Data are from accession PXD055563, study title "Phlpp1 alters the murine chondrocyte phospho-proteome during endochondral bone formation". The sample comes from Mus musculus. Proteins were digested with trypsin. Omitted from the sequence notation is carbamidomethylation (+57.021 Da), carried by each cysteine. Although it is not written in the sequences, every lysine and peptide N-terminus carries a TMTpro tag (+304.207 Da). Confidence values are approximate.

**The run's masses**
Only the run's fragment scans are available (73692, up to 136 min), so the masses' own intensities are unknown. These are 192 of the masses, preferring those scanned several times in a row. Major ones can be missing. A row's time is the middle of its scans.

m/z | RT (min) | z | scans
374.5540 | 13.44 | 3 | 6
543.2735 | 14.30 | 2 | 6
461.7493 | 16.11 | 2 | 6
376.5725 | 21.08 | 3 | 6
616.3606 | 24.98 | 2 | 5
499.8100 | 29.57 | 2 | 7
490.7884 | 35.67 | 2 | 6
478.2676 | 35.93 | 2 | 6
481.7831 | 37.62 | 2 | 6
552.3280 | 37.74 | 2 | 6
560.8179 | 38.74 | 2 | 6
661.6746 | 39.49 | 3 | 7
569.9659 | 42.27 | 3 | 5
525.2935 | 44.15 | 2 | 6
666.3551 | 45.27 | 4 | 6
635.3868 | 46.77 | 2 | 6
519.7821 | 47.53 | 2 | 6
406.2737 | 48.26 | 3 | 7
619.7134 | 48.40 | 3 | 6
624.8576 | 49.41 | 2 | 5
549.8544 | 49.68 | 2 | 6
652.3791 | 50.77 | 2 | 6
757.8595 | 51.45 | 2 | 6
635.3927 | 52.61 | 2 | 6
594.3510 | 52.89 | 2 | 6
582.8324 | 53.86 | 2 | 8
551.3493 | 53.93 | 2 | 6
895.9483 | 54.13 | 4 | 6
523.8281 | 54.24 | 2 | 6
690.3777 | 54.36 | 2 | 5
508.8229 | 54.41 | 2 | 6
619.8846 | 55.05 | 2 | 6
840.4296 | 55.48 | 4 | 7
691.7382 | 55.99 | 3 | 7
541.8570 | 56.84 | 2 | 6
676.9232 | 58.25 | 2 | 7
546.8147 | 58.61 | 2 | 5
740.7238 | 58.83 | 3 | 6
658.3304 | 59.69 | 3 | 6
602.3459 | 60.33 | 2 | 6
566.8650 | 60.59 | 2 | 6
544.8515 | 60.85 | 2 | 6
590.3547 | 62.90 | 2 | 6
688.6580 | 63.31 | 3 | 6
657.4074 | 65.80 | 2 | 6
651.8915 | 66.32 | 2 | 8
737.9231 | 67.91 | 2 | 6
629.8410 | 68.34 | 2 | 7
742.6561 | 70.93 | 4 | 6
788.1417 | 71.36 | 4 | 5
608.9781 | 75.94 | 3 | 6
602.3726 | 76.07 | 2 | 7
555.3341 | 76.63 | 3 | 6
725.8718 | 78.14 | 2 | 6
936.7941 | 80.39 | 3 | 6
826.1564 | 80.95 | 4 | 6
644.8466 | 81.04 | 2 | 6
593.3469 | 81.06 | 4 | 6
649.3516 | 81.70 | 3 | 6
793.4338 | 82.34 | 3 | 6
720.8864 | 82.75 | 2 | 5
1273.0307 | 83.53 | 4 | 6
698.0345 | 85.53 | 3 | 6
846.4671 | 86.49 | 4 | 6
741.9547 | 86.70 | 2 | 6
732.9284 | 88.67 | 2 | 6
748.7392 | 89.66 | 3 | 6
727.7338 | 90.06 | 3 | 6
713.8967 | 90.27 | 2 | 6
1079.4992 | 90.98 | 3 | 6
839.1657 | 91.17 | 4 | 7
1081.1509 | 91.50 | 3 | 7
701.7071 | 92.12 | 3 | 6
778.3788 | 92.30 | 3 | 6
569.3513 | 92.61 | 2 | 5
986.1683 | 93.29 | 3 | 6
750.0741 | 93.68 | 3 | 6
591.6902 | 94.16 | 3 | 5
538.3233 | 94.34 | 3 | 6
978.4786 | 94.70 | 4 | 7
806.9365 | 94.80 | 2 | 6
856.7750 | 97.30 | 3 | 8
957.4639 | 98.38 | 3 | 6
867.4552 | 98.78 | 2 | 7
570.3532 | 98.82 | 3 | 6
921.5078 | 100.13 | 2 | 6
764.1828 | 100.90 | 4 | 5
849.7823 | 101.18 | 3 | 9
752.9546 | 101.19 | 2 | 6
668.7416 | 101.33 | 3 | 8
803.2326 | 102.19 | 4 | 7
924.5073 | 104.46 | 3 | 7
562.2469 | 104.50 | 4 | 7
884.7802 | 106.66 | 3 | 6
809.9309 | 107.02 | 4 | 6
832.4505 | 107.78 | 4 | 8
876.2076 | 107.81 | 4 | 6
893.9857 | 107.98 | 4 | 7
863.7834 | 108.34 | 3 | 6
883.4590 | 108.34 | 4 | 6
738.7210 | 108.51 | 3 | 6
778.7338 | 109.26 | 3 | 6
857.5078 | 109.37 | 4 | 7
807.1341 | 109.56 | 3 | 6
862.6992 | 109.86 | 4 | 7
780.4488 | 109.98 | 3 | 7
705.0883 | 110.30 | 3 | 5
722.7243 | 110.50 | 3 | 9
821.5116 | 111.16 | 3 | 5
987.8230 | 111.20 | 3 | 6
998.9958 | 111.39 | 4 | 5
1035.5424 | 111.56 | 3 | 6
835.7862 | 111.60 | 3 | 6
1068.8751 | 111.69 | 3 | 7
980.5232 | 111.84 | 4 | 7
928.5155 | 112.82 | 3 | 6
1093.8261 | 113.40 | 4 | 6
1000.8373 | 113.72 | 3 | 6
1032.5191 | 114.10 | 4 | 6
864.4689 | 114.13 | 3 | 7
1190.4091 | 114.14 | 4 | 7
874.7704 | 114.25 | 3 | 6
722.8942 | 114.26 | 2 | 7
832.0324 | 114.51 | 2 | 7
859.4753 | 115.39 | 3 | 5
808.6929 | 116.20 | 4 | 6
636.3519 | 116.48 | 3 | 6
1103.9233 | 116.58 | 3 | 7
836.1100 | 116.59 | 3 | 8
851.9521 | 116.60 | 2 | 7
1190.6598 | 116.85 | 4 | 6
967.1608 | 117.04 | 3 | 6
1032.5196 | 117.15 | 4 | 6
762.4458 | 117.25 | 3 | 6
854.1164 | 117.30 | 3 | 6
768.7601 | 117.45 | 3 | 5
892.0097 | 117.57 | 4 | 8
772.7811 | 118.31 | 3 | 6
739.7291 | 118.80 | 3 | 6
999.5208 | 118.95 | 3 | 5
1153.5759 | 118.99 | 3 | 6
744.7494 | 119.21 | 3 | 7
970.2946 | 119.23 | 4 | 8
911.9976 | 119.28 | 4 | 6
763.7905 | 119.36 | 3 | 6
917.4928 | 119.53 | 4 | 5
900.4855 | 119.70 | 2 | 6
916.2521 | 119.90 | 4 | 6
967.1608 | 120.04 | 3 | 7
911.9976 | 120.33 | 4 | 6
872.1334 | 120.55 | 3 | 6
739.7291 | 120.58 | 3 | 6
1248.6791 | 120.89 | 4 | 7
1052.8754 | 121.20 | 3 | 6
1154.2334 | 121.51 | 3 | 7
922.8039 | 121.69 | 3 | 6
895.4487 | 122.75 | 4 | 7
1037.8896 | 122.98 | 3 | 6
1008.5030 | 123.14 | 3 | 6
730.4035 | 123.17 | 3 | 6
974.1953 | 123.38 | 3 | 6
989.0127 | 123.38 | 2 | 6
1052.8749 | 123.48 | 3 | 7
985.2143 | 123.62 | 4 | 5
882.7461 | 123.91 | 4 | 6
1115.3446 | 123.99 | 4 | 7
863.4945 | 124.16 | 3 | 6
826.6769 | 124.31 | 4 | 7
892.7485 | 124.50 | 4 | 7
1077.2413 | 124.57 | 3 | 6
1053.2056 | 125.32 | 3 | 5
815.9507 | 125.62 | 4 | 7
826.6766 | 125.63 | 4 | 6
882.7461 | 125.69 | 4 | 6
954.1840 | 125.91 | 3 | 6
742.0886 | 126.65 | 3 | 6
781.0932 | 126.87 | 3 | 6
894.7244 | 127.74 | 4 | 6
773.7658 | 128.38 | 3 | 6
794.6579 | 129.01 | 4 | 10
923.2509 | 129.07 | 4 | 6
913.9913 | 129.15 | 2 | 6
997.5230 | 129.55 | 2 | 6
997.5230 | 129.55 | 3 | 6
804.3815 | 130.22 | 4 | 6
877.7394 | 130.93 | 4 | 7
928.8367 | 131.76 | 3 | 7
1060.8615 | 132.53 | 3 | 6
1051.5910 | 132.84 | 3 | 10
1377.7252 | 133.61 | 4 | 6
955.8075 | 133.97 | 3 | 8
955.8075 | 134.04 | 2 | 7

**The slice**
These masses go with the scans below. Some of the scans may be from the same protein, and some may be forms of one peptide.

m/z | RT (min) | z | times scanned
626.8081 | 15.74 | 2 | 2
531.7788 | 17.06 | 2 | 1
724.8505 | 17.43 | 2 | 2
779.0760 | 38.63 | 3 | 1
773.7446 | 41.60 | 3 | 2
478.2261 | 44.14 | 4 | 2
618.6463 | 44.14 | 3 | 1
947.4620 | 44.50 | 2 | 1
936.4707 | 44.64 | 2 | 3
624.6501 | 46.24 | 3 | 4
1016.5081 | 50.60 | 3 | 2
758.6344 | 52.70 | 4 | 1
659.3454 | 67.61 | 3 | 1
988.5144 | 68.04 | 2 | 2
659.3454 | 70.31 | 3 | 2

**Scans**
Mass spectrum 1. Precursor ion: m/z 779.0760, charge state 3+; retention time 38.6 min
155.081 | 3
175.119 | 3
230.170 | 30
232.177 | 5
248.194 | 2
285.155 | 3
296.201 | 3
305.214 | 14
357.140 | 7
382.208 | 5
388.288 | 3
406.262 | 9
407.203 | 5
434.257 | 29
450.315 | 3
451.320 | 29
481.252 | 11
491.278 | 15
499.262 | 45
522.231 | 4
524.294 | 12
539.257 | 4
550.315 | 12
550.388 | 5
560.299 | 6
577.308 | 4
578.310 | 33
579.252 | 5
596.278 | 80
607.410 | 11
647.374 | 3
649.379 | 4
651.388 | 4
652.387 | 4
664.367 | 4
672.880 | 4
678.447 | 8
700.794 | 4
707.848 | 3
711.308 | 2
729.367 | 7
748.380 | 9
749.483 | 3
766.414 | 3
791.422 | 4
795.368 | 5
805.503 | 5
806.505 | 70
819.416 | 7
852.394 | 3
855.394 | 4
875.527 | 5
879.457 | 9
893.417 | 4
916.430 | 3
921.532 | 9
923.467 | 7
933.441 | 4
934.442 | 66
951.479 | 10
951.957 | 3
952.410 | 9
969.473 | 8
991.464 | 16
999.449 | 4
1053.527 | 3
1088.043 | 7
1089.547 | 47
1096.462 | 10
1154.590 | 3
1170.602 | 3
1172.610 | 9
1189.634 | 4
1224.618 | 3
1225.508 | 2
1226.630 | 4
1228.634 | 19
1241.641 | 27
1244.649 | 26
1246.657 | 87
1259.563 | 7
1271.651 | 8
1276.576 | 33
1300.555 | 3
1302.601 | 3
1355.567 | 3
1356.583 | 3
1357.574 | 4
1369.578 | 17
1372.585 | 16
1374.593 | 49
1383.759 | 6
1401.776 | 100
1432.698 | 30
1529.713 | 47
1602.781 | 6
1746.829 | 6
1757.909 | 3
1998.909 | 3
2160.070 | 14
Likeliest peptide: EGSP[Oxidation]GADGPP[Oxidation]GRDGAAGVK, likely, 70%
Explained peaks:
ion	m/z
y_12	1401.776
int. PP[Oxidation]GRDG	596.278
y_6	806.505
b_7	934.442
b_13	1529.713
b_3	578.310
b_1	434.257
y_1	451.320
b_8	991.464
b_2	491.278
tag ion	305.214
a_3	550.315
y_3	607.410
y_18^2	951.479
y_7	921.532
b_5	748.380
y_16^2	879.457
a_1	406.262
y_4	678.447
b_6	819.416
int. P[Oxidation]GAD	357.140
b_3-H2O	560.299
y_12-H2O	1383.759
y_2	550.388
int. PP[Oxidation]GRD	539.257
y_11-NH3^2	664.367
y_11^2	672.880
a_6	791.422
b_17^2	893.417
b_12^2	707.848
b_7-H2O	916.430
y_16	1757.909
y_5	749.483

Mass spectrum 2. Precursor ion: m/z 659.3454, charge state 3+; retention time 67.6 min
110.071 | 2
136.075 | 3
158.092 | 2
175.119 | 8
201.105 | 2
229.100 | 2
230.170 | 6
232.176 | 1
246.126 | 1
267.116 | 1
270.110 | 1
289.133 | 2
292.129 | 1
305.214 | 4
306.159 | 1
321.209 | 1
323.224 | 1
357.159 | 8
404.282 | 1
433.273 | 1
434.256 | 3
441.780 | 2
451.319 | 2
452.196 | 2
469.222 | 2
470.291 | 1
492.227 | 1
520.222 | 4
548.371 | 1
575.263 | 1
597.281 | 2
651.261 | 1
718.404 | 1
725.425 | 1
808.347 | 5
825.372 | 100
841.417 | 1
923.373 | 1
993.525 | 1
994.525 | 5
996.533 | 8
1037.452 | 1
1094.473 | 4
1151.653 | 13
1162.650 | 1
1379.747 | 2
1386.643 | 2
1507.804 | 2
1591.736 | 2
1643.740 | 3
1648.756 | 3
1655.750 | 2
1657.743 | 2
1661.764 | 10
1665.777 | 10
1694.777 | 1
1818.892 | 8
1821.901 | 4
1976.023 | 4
Likeliest peptide: none found

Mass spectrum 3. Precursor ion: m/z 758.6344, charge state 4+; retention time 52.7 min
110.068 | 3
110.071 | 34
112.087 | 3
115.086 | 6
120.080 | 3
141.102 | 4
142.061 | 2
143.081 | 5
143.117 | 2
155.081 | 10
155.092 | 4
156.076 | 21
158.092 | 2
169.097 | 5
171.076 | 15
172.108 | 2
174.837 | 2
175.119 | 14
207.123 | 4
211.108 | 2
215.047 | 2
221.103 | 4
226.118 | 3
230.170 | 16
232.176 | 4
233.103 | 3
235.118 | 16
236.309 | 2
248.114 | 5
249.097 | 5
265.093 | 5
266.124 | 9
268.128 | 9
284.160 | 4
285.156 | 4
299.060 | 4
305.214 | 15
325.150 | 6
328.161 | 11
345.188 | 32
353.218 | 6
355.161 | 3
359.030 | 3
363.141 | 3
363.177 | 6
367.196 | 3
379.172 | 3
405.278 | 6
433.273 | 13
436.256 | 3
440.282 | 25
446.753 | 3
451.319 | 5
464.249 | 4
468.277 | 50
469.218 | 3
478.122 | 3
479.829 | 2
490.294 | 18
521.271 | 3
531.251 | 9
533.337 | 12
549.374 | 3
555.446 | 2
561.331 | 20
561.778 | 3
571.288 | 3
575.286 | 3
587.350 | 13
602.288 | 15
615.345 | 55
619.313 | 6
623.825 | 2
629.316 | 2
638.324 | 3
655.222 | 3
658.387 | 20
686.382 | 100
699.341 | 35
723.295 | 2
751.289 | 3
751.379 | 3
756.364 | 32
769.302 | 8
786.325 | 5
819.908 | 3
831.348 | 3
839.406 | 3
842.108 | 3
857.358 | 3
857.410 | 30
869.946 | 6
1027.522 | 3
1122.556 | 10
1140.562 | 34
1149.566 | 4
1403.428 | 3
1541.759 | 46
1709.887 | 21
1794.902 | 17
Likeliest peptide: QGAP[Oxidation]GASGDRGPP[Oxidation]GPVGPP[Oxidation]GLTGPAGEP[Oxidation]GR, toss-up, 55% or QGAPGASGDRGP[Oxidation]P[Oxidation]GPVGPP[Oxidation]GLTGPAGEP[Oxidation]GR, long shot, 10%
Explained peaks under the best match:
ion	m/z
b_14	1541.759
y_7	699.341
y_12	1140.562
y_3	345.188
y_8	756.364
y_9	857.410
b_3	561.331
b_2	490.294
b_17	1794.902
tag ion	305.214
y_6	602.288
y_1	175.119
b_1	433.273
a_3	533.337
y_3-NH3	328.161
y_12-H2O	1122.556
y_5	531.251
int. GPP[Oxidation]	268.128
y_13^2	619.313
int. GPP[Oxidation]G	325.150
a_1	405.278
int. PP[Oxidation]GPV	464.249
int. P[Oxidation]GL	284.160
int. PAGE	355.161
int. GPA	226.118
y_12-H2O^2	561.778
immonium R-NH3	112.087
y_9-H2O	839.406
int. P[Oxidation]GPV	367.196
int. PP[Oxidation]GPVG	521.271
y_11	1027.522
b_15^2	819.908
b_11-NH3^2	629.316
y_1-NH3	158.092

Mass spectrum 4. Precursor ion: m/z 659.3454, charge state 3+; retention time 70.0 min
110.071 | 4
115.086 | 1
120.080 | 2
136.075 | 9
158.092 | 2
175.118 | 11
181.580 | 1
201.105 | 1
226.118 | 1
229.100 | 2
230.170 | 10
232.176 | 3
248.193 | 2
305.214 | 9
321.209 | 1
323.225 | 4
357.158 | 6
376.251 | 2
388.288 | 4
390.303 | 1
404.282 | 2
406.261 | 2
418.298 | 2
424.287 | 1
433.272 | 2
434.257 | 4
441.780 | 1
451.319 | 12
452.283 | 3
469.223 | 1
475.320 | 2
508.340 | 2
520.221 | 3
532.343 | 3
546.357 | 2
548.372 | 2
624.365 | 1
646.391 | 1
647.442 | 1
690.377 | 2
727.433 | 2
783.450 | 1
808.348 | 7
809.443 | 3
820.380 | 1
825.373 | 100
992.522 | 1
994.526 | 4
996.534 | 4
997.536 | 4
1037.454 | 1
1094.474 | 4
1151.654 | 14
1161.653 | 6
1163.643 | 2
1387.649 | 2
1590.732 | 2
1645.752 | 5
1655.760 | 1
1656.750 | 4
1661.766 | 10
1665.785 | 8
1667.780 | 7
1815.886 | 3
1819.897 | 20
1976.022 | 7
Likeliest peptide: no reliable match

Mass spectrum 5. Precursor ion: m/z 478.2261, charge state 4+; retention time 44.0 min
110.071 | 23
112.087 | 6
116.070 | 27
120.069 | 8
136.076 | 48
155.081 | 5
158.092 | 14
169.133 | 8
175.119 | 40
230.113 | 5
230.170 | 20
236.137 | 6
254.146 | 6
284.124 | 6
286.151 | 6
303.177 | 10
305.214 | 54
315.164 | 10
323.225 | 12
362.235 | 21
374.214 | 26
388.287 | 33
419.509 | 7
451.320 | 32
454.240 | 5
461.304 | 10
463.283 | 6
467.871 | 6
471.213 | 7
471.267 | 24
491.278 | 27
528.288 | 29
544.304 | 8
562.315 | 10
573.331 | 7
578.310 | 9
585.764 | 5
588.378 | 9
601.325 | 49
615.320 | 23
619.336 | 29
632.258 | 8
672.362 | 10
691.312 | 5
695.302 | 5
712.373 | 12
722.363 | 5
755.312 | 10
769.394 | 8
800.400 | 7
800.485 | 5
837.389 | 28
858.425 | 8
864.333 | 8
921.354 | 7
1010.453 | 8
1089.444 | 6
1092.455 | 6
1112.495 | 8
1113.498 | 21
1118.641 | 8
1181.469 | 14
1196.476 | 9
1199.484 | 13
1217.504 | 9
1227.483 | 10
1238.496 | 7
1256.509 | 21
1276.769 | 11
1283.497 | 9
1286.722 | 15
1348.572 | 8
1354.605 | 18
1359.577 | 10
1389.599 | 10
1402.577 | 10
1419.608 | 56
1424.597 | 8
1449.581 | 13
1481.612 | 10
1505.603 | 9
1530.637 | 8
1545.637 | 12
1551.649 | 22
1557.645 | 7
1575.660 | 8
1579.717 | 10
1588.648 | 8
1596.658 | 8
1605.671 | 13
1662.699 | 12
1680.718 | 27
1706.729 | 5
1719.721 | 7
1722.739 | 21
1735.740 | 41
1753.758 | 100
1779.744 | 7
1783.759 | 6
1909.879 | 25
Likeliest peptide: unassigned

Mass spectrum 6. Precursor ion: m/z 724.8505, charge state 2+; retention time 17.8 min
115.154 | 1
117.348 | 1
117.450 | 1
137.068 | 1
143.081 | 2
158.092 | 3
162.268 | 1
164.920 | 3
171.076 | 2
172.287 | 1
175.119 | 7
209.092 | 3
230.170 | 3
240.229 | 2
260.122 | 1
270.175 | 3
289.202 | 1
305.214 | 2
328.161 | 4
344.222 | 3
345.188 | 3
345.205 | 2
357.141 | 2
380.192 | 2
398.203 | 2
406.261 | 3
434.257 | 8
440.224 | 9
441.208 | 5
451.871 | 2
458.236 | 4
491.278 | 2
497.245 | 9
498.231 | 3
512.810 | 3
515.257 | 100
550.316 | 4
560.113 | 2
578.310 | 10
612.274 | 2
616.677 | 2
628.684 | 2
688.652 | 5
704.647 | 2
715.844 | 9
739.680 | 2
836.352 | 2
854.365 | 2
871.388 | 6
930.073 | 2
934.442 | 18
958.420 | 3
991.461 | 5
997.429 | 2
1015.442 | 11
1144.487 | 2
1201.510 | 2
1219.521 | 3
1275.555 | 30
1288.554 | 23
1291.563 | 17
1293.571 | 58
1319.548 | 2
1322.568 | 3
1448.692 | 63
Likeliest peptide: EGSP[Oxidation]GADGP[Oxidation]P[Oxidation]GR, likely, 70%
Explained peaks:
ion	m/z
y_5	515.257
precursor	1448.692
b_7	934.442
y_11	1015.442
b_3	578.310
y_4-H2O	440.224
precursor-H2O^2	715.844
b_1	434.257
y_1	175.119
y_9	871.388
y_4-NH3	441.208
b_8	991.461
y_4	458.236
y_3-NH3	328.161
a_3	550.316
y_1-NH3	158.092
y_5-NH3	498.231
y_10	958.420
y_3	345.188
a_1	406.261
int. P[Oxidation]GAD	357.141
y_11-H2O	997.429
b_2	491.278
int. P[Oxidation]G-CO	143.081
y_9-NH3	854.365
tag ion	305.214
int. P[Oxidation]G	171.076
y_6-H2O	612.274

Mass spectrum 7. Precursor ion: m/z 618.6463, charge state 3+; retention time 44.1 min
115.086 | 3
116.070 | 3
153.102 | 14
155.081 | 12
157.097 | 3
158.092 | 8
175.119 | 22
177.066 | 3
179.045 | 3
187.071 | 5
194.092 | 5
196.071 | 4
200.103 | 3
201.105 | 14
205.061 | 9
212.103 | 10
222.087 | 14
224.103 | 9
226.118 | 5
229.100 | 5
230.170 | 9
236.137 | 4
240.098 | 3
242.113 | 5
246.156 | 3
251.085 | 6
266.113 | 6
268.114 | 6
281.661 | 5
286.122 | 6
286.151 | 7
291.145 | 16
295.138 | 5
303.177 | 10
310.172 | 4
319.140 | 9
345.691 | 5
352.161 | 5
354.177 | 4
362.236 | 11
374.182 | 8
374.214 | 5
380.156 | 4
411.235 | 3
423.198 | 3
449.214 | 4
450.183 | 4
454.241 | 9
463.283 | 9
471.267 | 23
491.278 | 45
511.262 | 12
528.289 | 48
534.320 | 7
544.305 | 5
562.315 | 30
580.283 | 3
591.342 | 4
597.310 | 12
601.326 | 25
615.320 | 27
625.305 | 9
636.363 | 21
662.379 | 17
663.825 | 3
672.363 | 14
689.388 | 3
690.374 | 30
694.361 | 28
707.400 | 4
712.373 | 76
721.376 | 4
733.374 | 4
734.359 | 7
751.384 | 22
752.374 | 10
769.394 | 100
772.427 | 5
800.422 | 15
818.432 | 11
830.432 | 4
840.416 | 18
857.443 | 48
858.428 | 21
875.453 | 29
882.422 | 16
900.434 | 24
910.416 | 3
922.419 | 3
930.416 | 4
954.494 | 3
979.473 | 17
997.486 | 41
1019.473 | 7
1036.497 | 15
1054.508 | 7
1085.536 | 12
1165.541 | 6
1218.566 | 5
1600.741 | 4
Likeliest peptide: no peptide assigned

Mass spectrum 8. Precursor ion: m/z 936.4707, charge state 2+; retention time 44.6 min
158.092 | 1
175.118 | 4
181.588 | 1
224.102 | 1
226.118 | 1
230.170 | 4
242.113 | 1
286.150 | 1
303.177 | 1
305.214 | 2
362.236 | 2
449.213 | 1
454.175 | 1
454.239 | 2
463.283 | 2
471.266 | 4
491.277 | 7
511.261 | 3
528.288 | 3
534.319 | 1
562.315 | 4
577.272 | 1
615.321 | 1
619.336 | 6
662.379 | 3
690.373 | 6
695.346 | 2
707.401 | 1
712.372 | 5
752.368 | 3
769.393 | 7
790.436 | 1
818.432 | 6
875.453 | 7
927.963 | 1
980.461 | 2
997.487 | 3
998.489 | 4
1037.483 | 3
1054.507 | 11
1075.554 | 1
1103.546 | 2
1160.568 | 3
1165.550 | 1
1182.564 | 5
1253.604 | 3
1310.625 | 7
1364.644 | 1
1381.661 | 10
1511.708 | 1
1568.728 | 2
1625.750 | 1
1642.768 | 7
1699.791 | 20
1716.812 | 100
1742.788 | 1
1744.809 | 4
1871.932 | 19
Likeliest peptide: GEAGAQGPMGPSGPAGAR, near certain, 99%
Explained peaks:
ion	m/z
precursor	1871.932
y_12	1054.507
y_16	1381.661
b_2	491.277
b_7	875.453
y_9	769.393
y_15	1310.625
b_5	690.373
b_4	619.336
b_6	818.432
y_8	712.372
y_13	1182.564
y_5	471.266
y_1	175.118
y_11 iso1	998.489
b_3	562.315
y_12-NH3	1037.483
y_6	528.288
y_11	997.487
y_9-NH3	752.368
a_5	662.379
y_14	1253.604
y_6-NH3	511.261
b_10	1160.568
y_5-NH3	454.239
y_11-NH3	980.461
y_8-NH3	695.346
b_1	362.236
b_9	1103.546
tag ion	305.214
a_2	463.283
precursor-NH3^2	927.963
int. GPS	242.113
a_3	534.319
y_13-NH3	1165.550
y_1-NH3	158.092
y_3-NH3	286.150
y_16-NH3	1364.644
y_3	303.177
a_9	1075.554
y_7	615.321
a_6	790.436
int. GPA	226.118
int. GPS-H2O	224.102

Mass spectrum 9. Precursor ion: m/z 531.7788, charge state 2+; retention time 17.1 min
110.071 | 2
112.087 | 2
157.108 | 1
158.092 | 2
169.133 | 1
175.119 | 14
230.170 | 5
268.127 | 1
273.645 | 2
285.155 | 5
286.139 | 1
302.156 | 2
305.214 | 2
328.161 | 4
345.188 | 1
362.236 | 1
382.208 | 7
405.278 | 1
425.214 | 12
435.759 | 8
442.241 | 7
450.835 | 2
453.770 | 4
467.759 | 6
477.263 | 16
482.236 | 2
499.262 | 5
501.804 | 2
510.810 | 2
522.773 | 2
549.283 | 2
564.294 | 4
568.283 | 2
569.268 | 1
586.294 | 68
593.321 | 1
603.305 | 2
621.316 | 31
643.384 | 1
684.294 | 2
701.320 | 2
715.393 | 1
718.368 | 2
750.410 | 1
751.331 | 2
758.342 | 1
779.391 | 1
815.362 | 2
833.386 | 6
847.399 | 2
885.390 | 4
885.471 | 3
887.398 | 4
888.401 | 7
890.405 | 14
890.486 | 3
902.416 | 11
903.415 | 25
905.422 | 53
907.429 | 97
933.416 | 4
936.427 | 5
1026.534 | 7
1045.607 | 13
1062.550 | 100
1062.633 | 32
Likeliest peptide: GDSGPP[Oxidation]GR, likely, 75%
Explained peaks:
ion	m/z
precursor	1062.550
y_6	586.294
b_4	621.316
b_2	477.263
y_1	175.119
y_4-NH3	425.214
y_4	442.241
y_5	499.262
y_3-NH3	328.161
b_3	564.294
y_5-NH3	482.236
b_4-H2O	603.305
y_1-NH3	158.092
precursor-H2O^2	522.773
immonium R-NH3	112.087
y_7	701.320
b_5	718.368
y_6-H2O	568.283
tag ion	305.214
y_7-NH3	684.294
a_4	593.321
y_3	345.188
b_1	362.236
y_6-NH3	569.268
y_1-H2O	157.108
int. GPP[Oxidation]	268.127

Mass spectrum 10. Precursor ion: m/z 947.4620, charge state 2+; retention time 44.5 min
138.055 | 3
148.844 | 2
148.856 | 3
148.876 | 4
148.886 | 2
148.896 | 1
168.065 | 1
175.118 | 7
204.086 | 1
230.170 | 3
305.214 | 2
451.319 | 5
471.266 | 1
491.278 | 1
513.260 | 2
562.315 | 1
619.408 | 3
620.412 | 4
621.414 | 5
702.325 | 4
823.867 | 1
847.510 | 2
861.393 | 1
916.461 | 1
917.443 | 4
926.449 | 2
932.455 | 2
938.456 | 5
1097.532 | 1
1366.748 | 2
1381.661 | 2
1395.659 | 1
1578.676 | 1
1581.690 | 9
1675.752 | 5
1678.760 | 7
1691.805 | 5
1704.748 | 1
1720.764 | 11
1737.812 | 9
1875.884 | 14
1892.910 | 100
Likeliest peptide: GEAGAQGPMGPSGPAGAR plus a sodium ion in place of a proton (+21.982 Da), site not determined, toss-up, 40%
Explained peaks:
ion	m/z
y_1	175.118
precursor-H2O^2	938.456
b_2	513.260
y_16	1381.661
tag ion	305.214
y_5	471.266

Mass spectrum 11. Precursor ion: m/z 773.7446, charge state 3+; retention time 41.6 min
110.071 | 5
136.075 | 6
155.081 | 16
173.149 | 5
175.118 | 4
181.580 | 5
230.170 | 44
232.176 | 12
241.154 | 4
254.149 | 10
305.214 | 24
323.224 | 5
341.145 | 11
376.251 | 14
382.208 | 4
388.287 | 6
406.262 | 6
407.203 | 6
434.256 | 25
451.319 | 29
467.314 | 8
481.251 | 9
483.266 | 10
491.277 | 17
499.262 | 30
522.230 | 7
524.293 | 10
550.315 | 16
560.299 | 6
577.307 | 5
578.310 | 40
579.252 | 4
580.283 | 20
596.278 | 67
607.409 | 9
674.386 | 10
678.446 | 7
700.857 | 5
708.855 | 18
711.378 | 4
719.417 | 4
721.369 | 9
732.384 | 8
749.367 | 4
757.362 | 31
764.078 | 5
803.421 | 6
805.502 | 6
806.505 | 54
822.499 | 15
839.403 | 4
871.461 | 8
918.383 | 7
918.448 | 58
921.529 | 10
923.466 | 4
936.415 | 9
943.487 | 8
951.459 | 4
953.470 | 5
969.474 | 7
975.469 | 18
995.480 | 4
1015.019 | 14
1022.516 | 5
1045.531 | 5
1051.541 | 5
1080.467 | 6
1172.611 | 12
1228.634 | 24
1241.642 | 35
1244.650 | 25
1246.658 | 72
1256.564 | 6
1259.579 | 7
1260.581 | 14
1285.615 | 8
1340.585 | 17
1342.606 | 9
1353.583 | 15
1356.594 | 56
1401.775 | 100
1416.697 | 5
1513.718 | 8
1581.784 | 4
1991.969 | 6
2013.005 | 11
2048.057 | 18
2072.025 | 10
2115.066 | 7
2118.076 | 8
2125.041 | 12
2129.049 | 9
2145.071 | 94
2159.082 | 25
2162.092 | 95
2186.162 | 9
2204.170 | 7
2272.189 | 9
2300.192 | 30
Likeliest peptide: EGSPGADGPP[Oxidation]GRDGAAGVK, likely, 70%
Explained peaks:
ion	m/z
y_12	1401.775
int. PP[Oxidation]GRDG	596.278
b_7	918.448
y_6	806.505
b_3	578.310
b_13^2	757.362
y_1	451.319
b_1	434.256
tag ion	305.214
b_8	975.469
b_2	491.277
a_3	550.315
int. PGAD	341.145
y_7	921.529
y_3	607.409
y_18^2	943.487
y_16^2	871.461
b_5	732.384
b_13	1513.718
y_4	678.446
b_3-H2O	560.299
b_6	803.421
a_1	406.262

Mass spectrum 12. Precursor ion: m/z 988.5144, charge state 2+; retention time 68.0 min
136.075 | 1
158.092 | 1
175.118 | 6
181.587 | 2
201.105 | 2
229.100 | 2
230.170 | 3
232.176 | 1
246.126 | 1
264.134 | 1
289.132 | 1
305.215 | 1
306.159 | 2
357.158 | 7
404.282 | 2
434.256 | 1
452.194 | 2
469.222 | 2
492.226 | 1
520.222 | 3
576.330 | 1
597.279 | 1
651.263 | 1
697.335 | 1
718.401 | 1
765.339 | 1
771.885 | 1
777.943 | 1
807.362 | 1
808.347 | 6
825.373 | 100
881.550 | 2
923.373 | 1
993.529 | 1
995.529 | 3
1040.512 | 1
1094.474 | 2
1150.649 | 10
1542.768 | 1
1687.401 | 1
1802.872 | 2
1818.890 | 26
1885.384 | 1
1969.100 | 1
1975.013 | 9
Likeliest peptide: EKGP[Oxidation]DPMQYMR, near certain, 99%
Explained peaks:
ion	m/z
y_6	825.373
int. PMQ	357.158
y_1	175.118
y_6-NH3	808.347
int. PMQY	520.222
int. PM-CO	201.105
y_2	306.159
y_3-NH3	452.194
y_3	469.222
int. PM	229.100
immonium Y	136.075
y_4	597.279
y_7-NH3	923.373
b_1	434.256
int. KGP[Oxidation]D	718.401
y_10	1542.768
y_1-NH3	158.092
b_5^2	576.330
tag ion	305.215
y_2-NH3	289.132
y_10^2	771.885
int. PMQYM	651.263

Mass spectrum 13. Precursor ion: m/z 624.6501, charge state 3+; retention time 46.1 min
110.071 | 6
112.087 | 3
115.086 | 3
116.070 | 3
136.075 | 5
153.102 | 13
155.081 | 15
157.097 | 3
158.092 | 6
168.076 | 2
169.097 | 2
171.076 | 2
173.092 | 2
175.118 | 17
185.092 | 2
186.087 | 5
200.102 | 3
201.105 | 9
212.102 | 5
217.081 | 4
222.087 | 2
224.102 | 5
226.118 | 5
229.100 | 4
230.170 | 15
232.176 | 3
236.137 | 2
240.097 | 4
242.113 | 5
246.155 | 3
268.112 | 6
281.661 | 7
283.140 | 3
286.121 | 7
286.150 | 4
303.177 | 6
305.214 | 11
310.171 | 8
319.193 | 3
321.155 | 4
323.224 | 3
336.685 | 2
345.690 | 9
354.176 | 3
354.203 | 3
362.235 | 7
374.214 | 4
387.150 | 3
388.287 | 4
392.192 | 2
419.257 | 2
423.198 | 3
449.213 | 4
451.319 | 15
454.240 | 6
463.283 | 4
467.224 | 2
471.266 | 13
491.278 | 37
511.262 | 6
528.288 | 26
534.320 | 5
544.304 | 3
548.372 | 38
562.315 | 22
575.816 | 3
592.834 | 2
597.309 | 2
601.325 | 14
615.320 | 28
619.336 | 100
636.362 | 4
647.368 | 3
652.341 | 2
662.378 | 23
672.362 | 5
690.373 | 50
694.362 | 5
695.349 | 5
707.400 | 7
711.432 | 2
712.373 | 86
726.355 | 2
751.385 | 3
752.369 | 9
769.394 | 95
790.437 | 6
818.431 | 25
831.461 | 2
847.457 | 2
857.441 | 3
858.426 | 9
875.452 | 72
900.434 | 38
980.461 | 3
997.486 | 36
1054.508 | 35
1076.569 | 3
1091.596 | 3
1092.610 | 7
Same neutral mass as scan 8, in a different charge state, but 2 min later. The peaks in common include that scan's y_3, y_5, y_6, y_7, y_8, y_9, y_11 and y_12.
Likeliest peptide: GEAGAQGPMGPSGPAGAR, near certain, 99%
Explained peaks:
ion	m/z
b_4	619.336
y_9	769.394
y_8	712.373
b_7	875.452
b_5	690.373
y_10	900.434
b_2	491.278
y_11	997.486
y_12	1054.508
y_7	615.320
y_6	528.288
b_6	818.431
a_5	662.378
b_3	562.315
y_1	175.118
int. GP	155.081
b_4-H2O	601.325
y_5	471.266
tag ion	305.214
int. PM-CO	201.105
b_7-NH3	858.426
y_9-NH3	752.369
b_1	362.235
int. GPM	286.121
y_3	303.177
a_6	790.437
y_1-NH3	158.092
y_5-NH3	454.240
y_6-NH3	511.262
y_8-NH3	695.349
int. QG	186.087
int. GPS	242.113
int. GPA	226.118
b_5-H2O	672.362
y_8-H2O	694.362
int. GPS-H2O	224.102
a_3	534.320
int. PM	229.100
a_2	463.283
y_4	374.214
y_3-NH3	286.150
int. AQ	200.102
int. QGP	283.140
int. PS-CO	157.097
y_11-NH3	980.461
b_3-H2O	544.304
b_7-H2O	857.441
y_2	246.155
int. AQGP	354.176
immonium R-NH3	112.087
y_9-H2O	751.385
int. PS	185.092
int. PA	169.097
y_7-H2O	597.309
y_5^2	236.137
a_7	847.457
int. PSGPAG	467.224

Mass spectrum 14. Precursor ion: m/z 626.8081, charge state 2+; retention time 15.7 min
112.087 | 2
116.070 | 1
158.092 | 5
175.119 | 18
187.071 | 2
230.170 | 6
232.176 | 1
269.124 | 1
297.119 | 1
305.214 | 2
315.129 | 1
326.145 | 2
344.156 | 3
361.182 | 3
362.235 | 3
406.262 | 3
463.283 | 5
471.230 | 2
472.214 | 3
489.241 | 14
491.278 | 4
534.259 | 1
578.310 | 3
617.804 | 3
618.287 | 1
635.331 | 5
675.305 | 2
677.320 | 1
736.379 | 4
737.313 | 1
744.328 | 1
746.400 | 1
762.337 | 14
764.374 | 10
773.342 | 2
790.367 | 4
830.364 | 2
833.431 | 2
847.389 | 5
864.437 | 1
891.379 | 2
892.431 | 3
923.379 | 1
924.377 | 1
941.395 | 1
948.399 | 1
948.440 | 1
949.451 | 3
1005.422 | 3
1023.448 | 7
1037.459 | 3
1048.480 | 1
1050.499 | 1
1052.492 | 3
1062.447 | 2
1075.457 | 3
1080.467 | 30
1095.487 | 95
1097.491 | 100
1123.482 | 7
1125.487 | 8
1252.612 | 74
Likeliest peptide: GESGEQGER, near certain, 99%
Explained peaks:
ion	m/z
precursor	1252.612
y_1	175.119
y_7	762.337
y_4	489.241
b_5	764.374
a_2	463.283
y_1-NH3	158.092
b_4	635.331
b_2	491.278
a_5	736.379
b_6	892.431
y_3-NH3	344.156
b_3	578.310
y_4-NH3	472.214
b_1	362.235
precursor-H2O^2	617.804
b_7	949.451
y_3	361.182
y_6	675.305
tag ion	305.214
immonium R-NH3	112.087
y_8	891.379
y_4-H2O	471.230
int. GEQ	315.129
y_5	618.287
int. GEQ-H2O	297.119
a_6	864.437
y_7-H2O	744.328

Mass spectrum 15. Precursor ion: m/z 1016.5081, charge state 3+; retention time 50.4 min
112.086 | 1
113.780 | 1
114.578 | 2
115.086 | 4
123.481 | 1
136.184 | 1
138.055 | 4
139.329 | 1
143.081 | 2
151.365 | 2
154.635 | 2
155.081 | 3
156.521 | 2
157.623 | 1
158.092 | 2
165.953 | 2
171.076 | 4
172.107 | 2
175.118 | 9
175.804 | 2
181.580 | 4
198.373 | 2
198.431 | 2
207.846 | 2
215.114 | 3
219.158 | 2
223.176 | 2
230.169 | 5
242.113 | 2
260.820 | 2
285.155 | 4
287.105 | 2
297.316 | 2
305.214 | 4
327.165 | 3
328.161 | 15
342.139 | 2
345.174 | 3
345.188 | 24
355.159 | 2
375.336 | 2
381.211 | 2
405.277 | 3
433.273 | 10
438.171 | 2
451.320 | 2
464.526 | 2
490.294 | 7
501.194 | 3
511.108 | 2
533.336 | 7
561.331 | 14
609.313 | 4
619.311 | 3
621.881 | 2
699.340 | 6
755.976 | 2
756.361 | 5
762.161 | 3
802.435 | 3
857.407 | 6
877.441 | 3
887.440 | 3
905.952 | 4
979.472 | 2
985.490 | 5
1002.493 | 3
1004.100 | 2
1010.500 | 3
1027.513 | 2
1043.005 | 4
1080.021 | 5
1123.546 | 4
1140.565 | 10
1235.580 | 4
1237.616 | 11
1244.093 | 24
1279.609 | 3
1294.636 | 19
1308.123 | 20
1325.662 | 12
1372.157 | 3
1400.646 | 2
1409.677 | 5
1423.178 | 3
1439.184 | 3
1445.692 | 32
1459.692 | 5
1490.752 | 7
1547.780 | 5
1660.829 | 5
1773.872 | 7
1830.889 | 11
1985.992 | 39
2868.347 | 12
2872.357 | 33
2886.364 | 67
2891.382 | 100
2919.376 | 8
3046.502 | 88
Likeliest peptide: QGAP[Oxidation]GASGDRGP[Oxidation]P[Oxidation]GPVGPP[Oxidation]GLTGPAGEP[Oxidation]GR, likely, 70%
Explained peaks:
ion	m/z
y_3	345.188
y_27^2	1244.093
y_29^2	1308.123
y_14	1294.636
y_3-NH3	328.161
b_3	561.331
y_13	1237.616
y_20	1830.889
y_12	1140.565
b_1	433.273
y_1	175.118
b_2	490.294
y_19	1773.872
a_3	533.336
y_16	1490.752
y_9	857.407
y_7	699.340
y_8	756.361
y_18	1660.829
y_23^2	1080.021
y_17	1547.780
y_21-NH3^2	985.490
b_17^2	905.952
y_24^2	1123.546
b_10^2	609.313
tag ion	305.214
y_27-NH3^2	1235.580
y_22-NH3^2	1043.005
int. P[Oxidation]GASGD	501.194
precursor-H2O^3	1010.500
y_13^2	619.311
b_16^2	877.441
b_6	802.435
a_1	405.277
y_19^2	887.440
y_28^2	1279.609
int. TGPA	327.165
b_19-NH3^2	1002.493
y_2-NH3	215.114
int. PAGE	355.159
y_11	1027.513
int. PP[Oxidation]GL	381.211
y_1-NH3	158.092
int. GAP[Oxidation]	242.113
immonium R-NH3	112.086

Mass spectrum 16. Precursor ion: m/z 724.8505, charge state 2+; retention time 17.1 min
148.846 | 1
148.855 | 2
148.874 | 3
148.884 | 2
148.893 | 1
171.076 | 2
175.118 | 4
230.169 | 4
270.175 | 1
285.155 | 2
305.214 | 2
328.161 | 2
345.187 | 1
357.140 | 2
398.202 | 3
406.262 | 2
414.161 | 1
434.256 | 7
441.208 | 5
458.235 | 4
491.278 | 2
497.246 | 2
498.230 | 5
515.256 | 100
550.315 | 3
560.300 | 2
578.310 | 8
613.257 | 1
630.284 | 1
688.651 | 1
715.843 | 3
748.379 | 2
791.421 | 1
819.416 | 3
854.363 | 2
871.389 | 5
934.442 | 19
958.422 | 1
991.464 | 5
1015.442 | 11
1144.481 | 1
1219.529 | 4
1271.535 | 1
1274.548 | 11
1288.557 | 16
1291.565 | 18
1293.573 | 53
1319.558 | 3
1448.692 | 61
Likeliest peptide: EGSP[Oxidation]GADGP[Oxidation]P[Oxidation]GR, likely, 75%
Explained peaks:
ion	m/z
y_5	515.256
precursor	1448.692
b_7	934.442
y_11	1015.442
b_3	578.310
b_1	434.256
y_5-NH3	498.230
y_4-NH3	441.208
y_9	871.389
b_8	991.464
y_4	458.235
y_1	175.118
precursor-H2O^2	715.843
b_6	819.416
a_3	550.315
y_9-NH3	854.363
int. P[Oxidation]GAD	357.140
y_3-NH3	328.161
b_5	748.379
b_2	491.278
b_3-H2O	560.300
int. P[Oxidation]G	171.076
a_1	406.262
tag ion	305.214
y_10	958.422
y_3	345.187
y_6-NH3	613.257
y_6	630.284
int. P[Oxidation]GADG	414.161
a_6	791.421

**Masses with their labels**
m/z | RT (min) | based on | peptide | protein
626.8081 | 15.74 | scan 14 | GESGEQGER | Col2a1
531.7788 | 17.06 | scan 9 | GDSGPP[Oxidation]GR (uncertain) | Col2a1, if the peptide is right
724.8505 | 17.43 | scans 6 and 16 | EGSP[Oxidation]GADGP[Oxidation]P[Oxidation]GR (uncertain) | Col2a1, if the peptide is right
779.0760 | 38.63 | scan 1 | EGSP[Oxidation]GADGPP[Oxidation]GRDGAAGVK (uncertain) | Col2a1, if the peptide is right
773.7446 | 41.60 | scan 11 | EGSPGADGPP[Oxidation]GRDGAAGVK (uncertain) | Col2a1, if the peptide is right
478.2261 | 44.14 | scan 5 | unknown | -
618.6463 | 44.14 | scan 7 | unknown | -
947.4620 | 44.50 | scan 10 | GEAGAQGPMGPSGPAGAR and a sodium ion in place of a proton (+21.982 Da), position not fixed by the fragments (only a guess) | Col2a1, if the peptide is right
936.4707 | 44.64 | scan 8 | GEAGAQGPMGPSGPAGAR | Col2a1
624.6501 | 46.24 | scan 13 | GEAGAQGPMGPSGPAGAR | Col2a1
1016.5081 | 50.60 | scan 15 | QGAP[Oxidation]GASGDRGP[Oxidation]P[Oxidation]GPVGPP[Oxidation]GLTGPAGEP[Oxidation]GR (uncertain) | Col2a1, if the peptide is right
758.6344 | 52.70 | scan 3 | QGAP[Oxidation]GASGDRGPP[Oxidation]GPVGPP[Oxidation]GLTGPAGEP[Oxidation]GR (uncertain) | Col2a1, if the peptide is right
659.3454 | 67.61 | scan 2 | unknown | -
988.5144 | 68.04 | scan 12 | EKGP[Oxidation]DPMQYMR | Col2a1
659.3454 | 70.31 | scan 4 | unknown | -

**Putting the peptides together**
- Scans 8, 12, 13 and 14: 3 peptides of Collagen alpha-1(II) chain (Col2a1, P28481). These scans cover residues 1089-1106, 1119-1127 and 1230-1240 of its 1487 residues. Scans 1, 3, 6, 9, 10, 11, 15 and 16 may belong here too.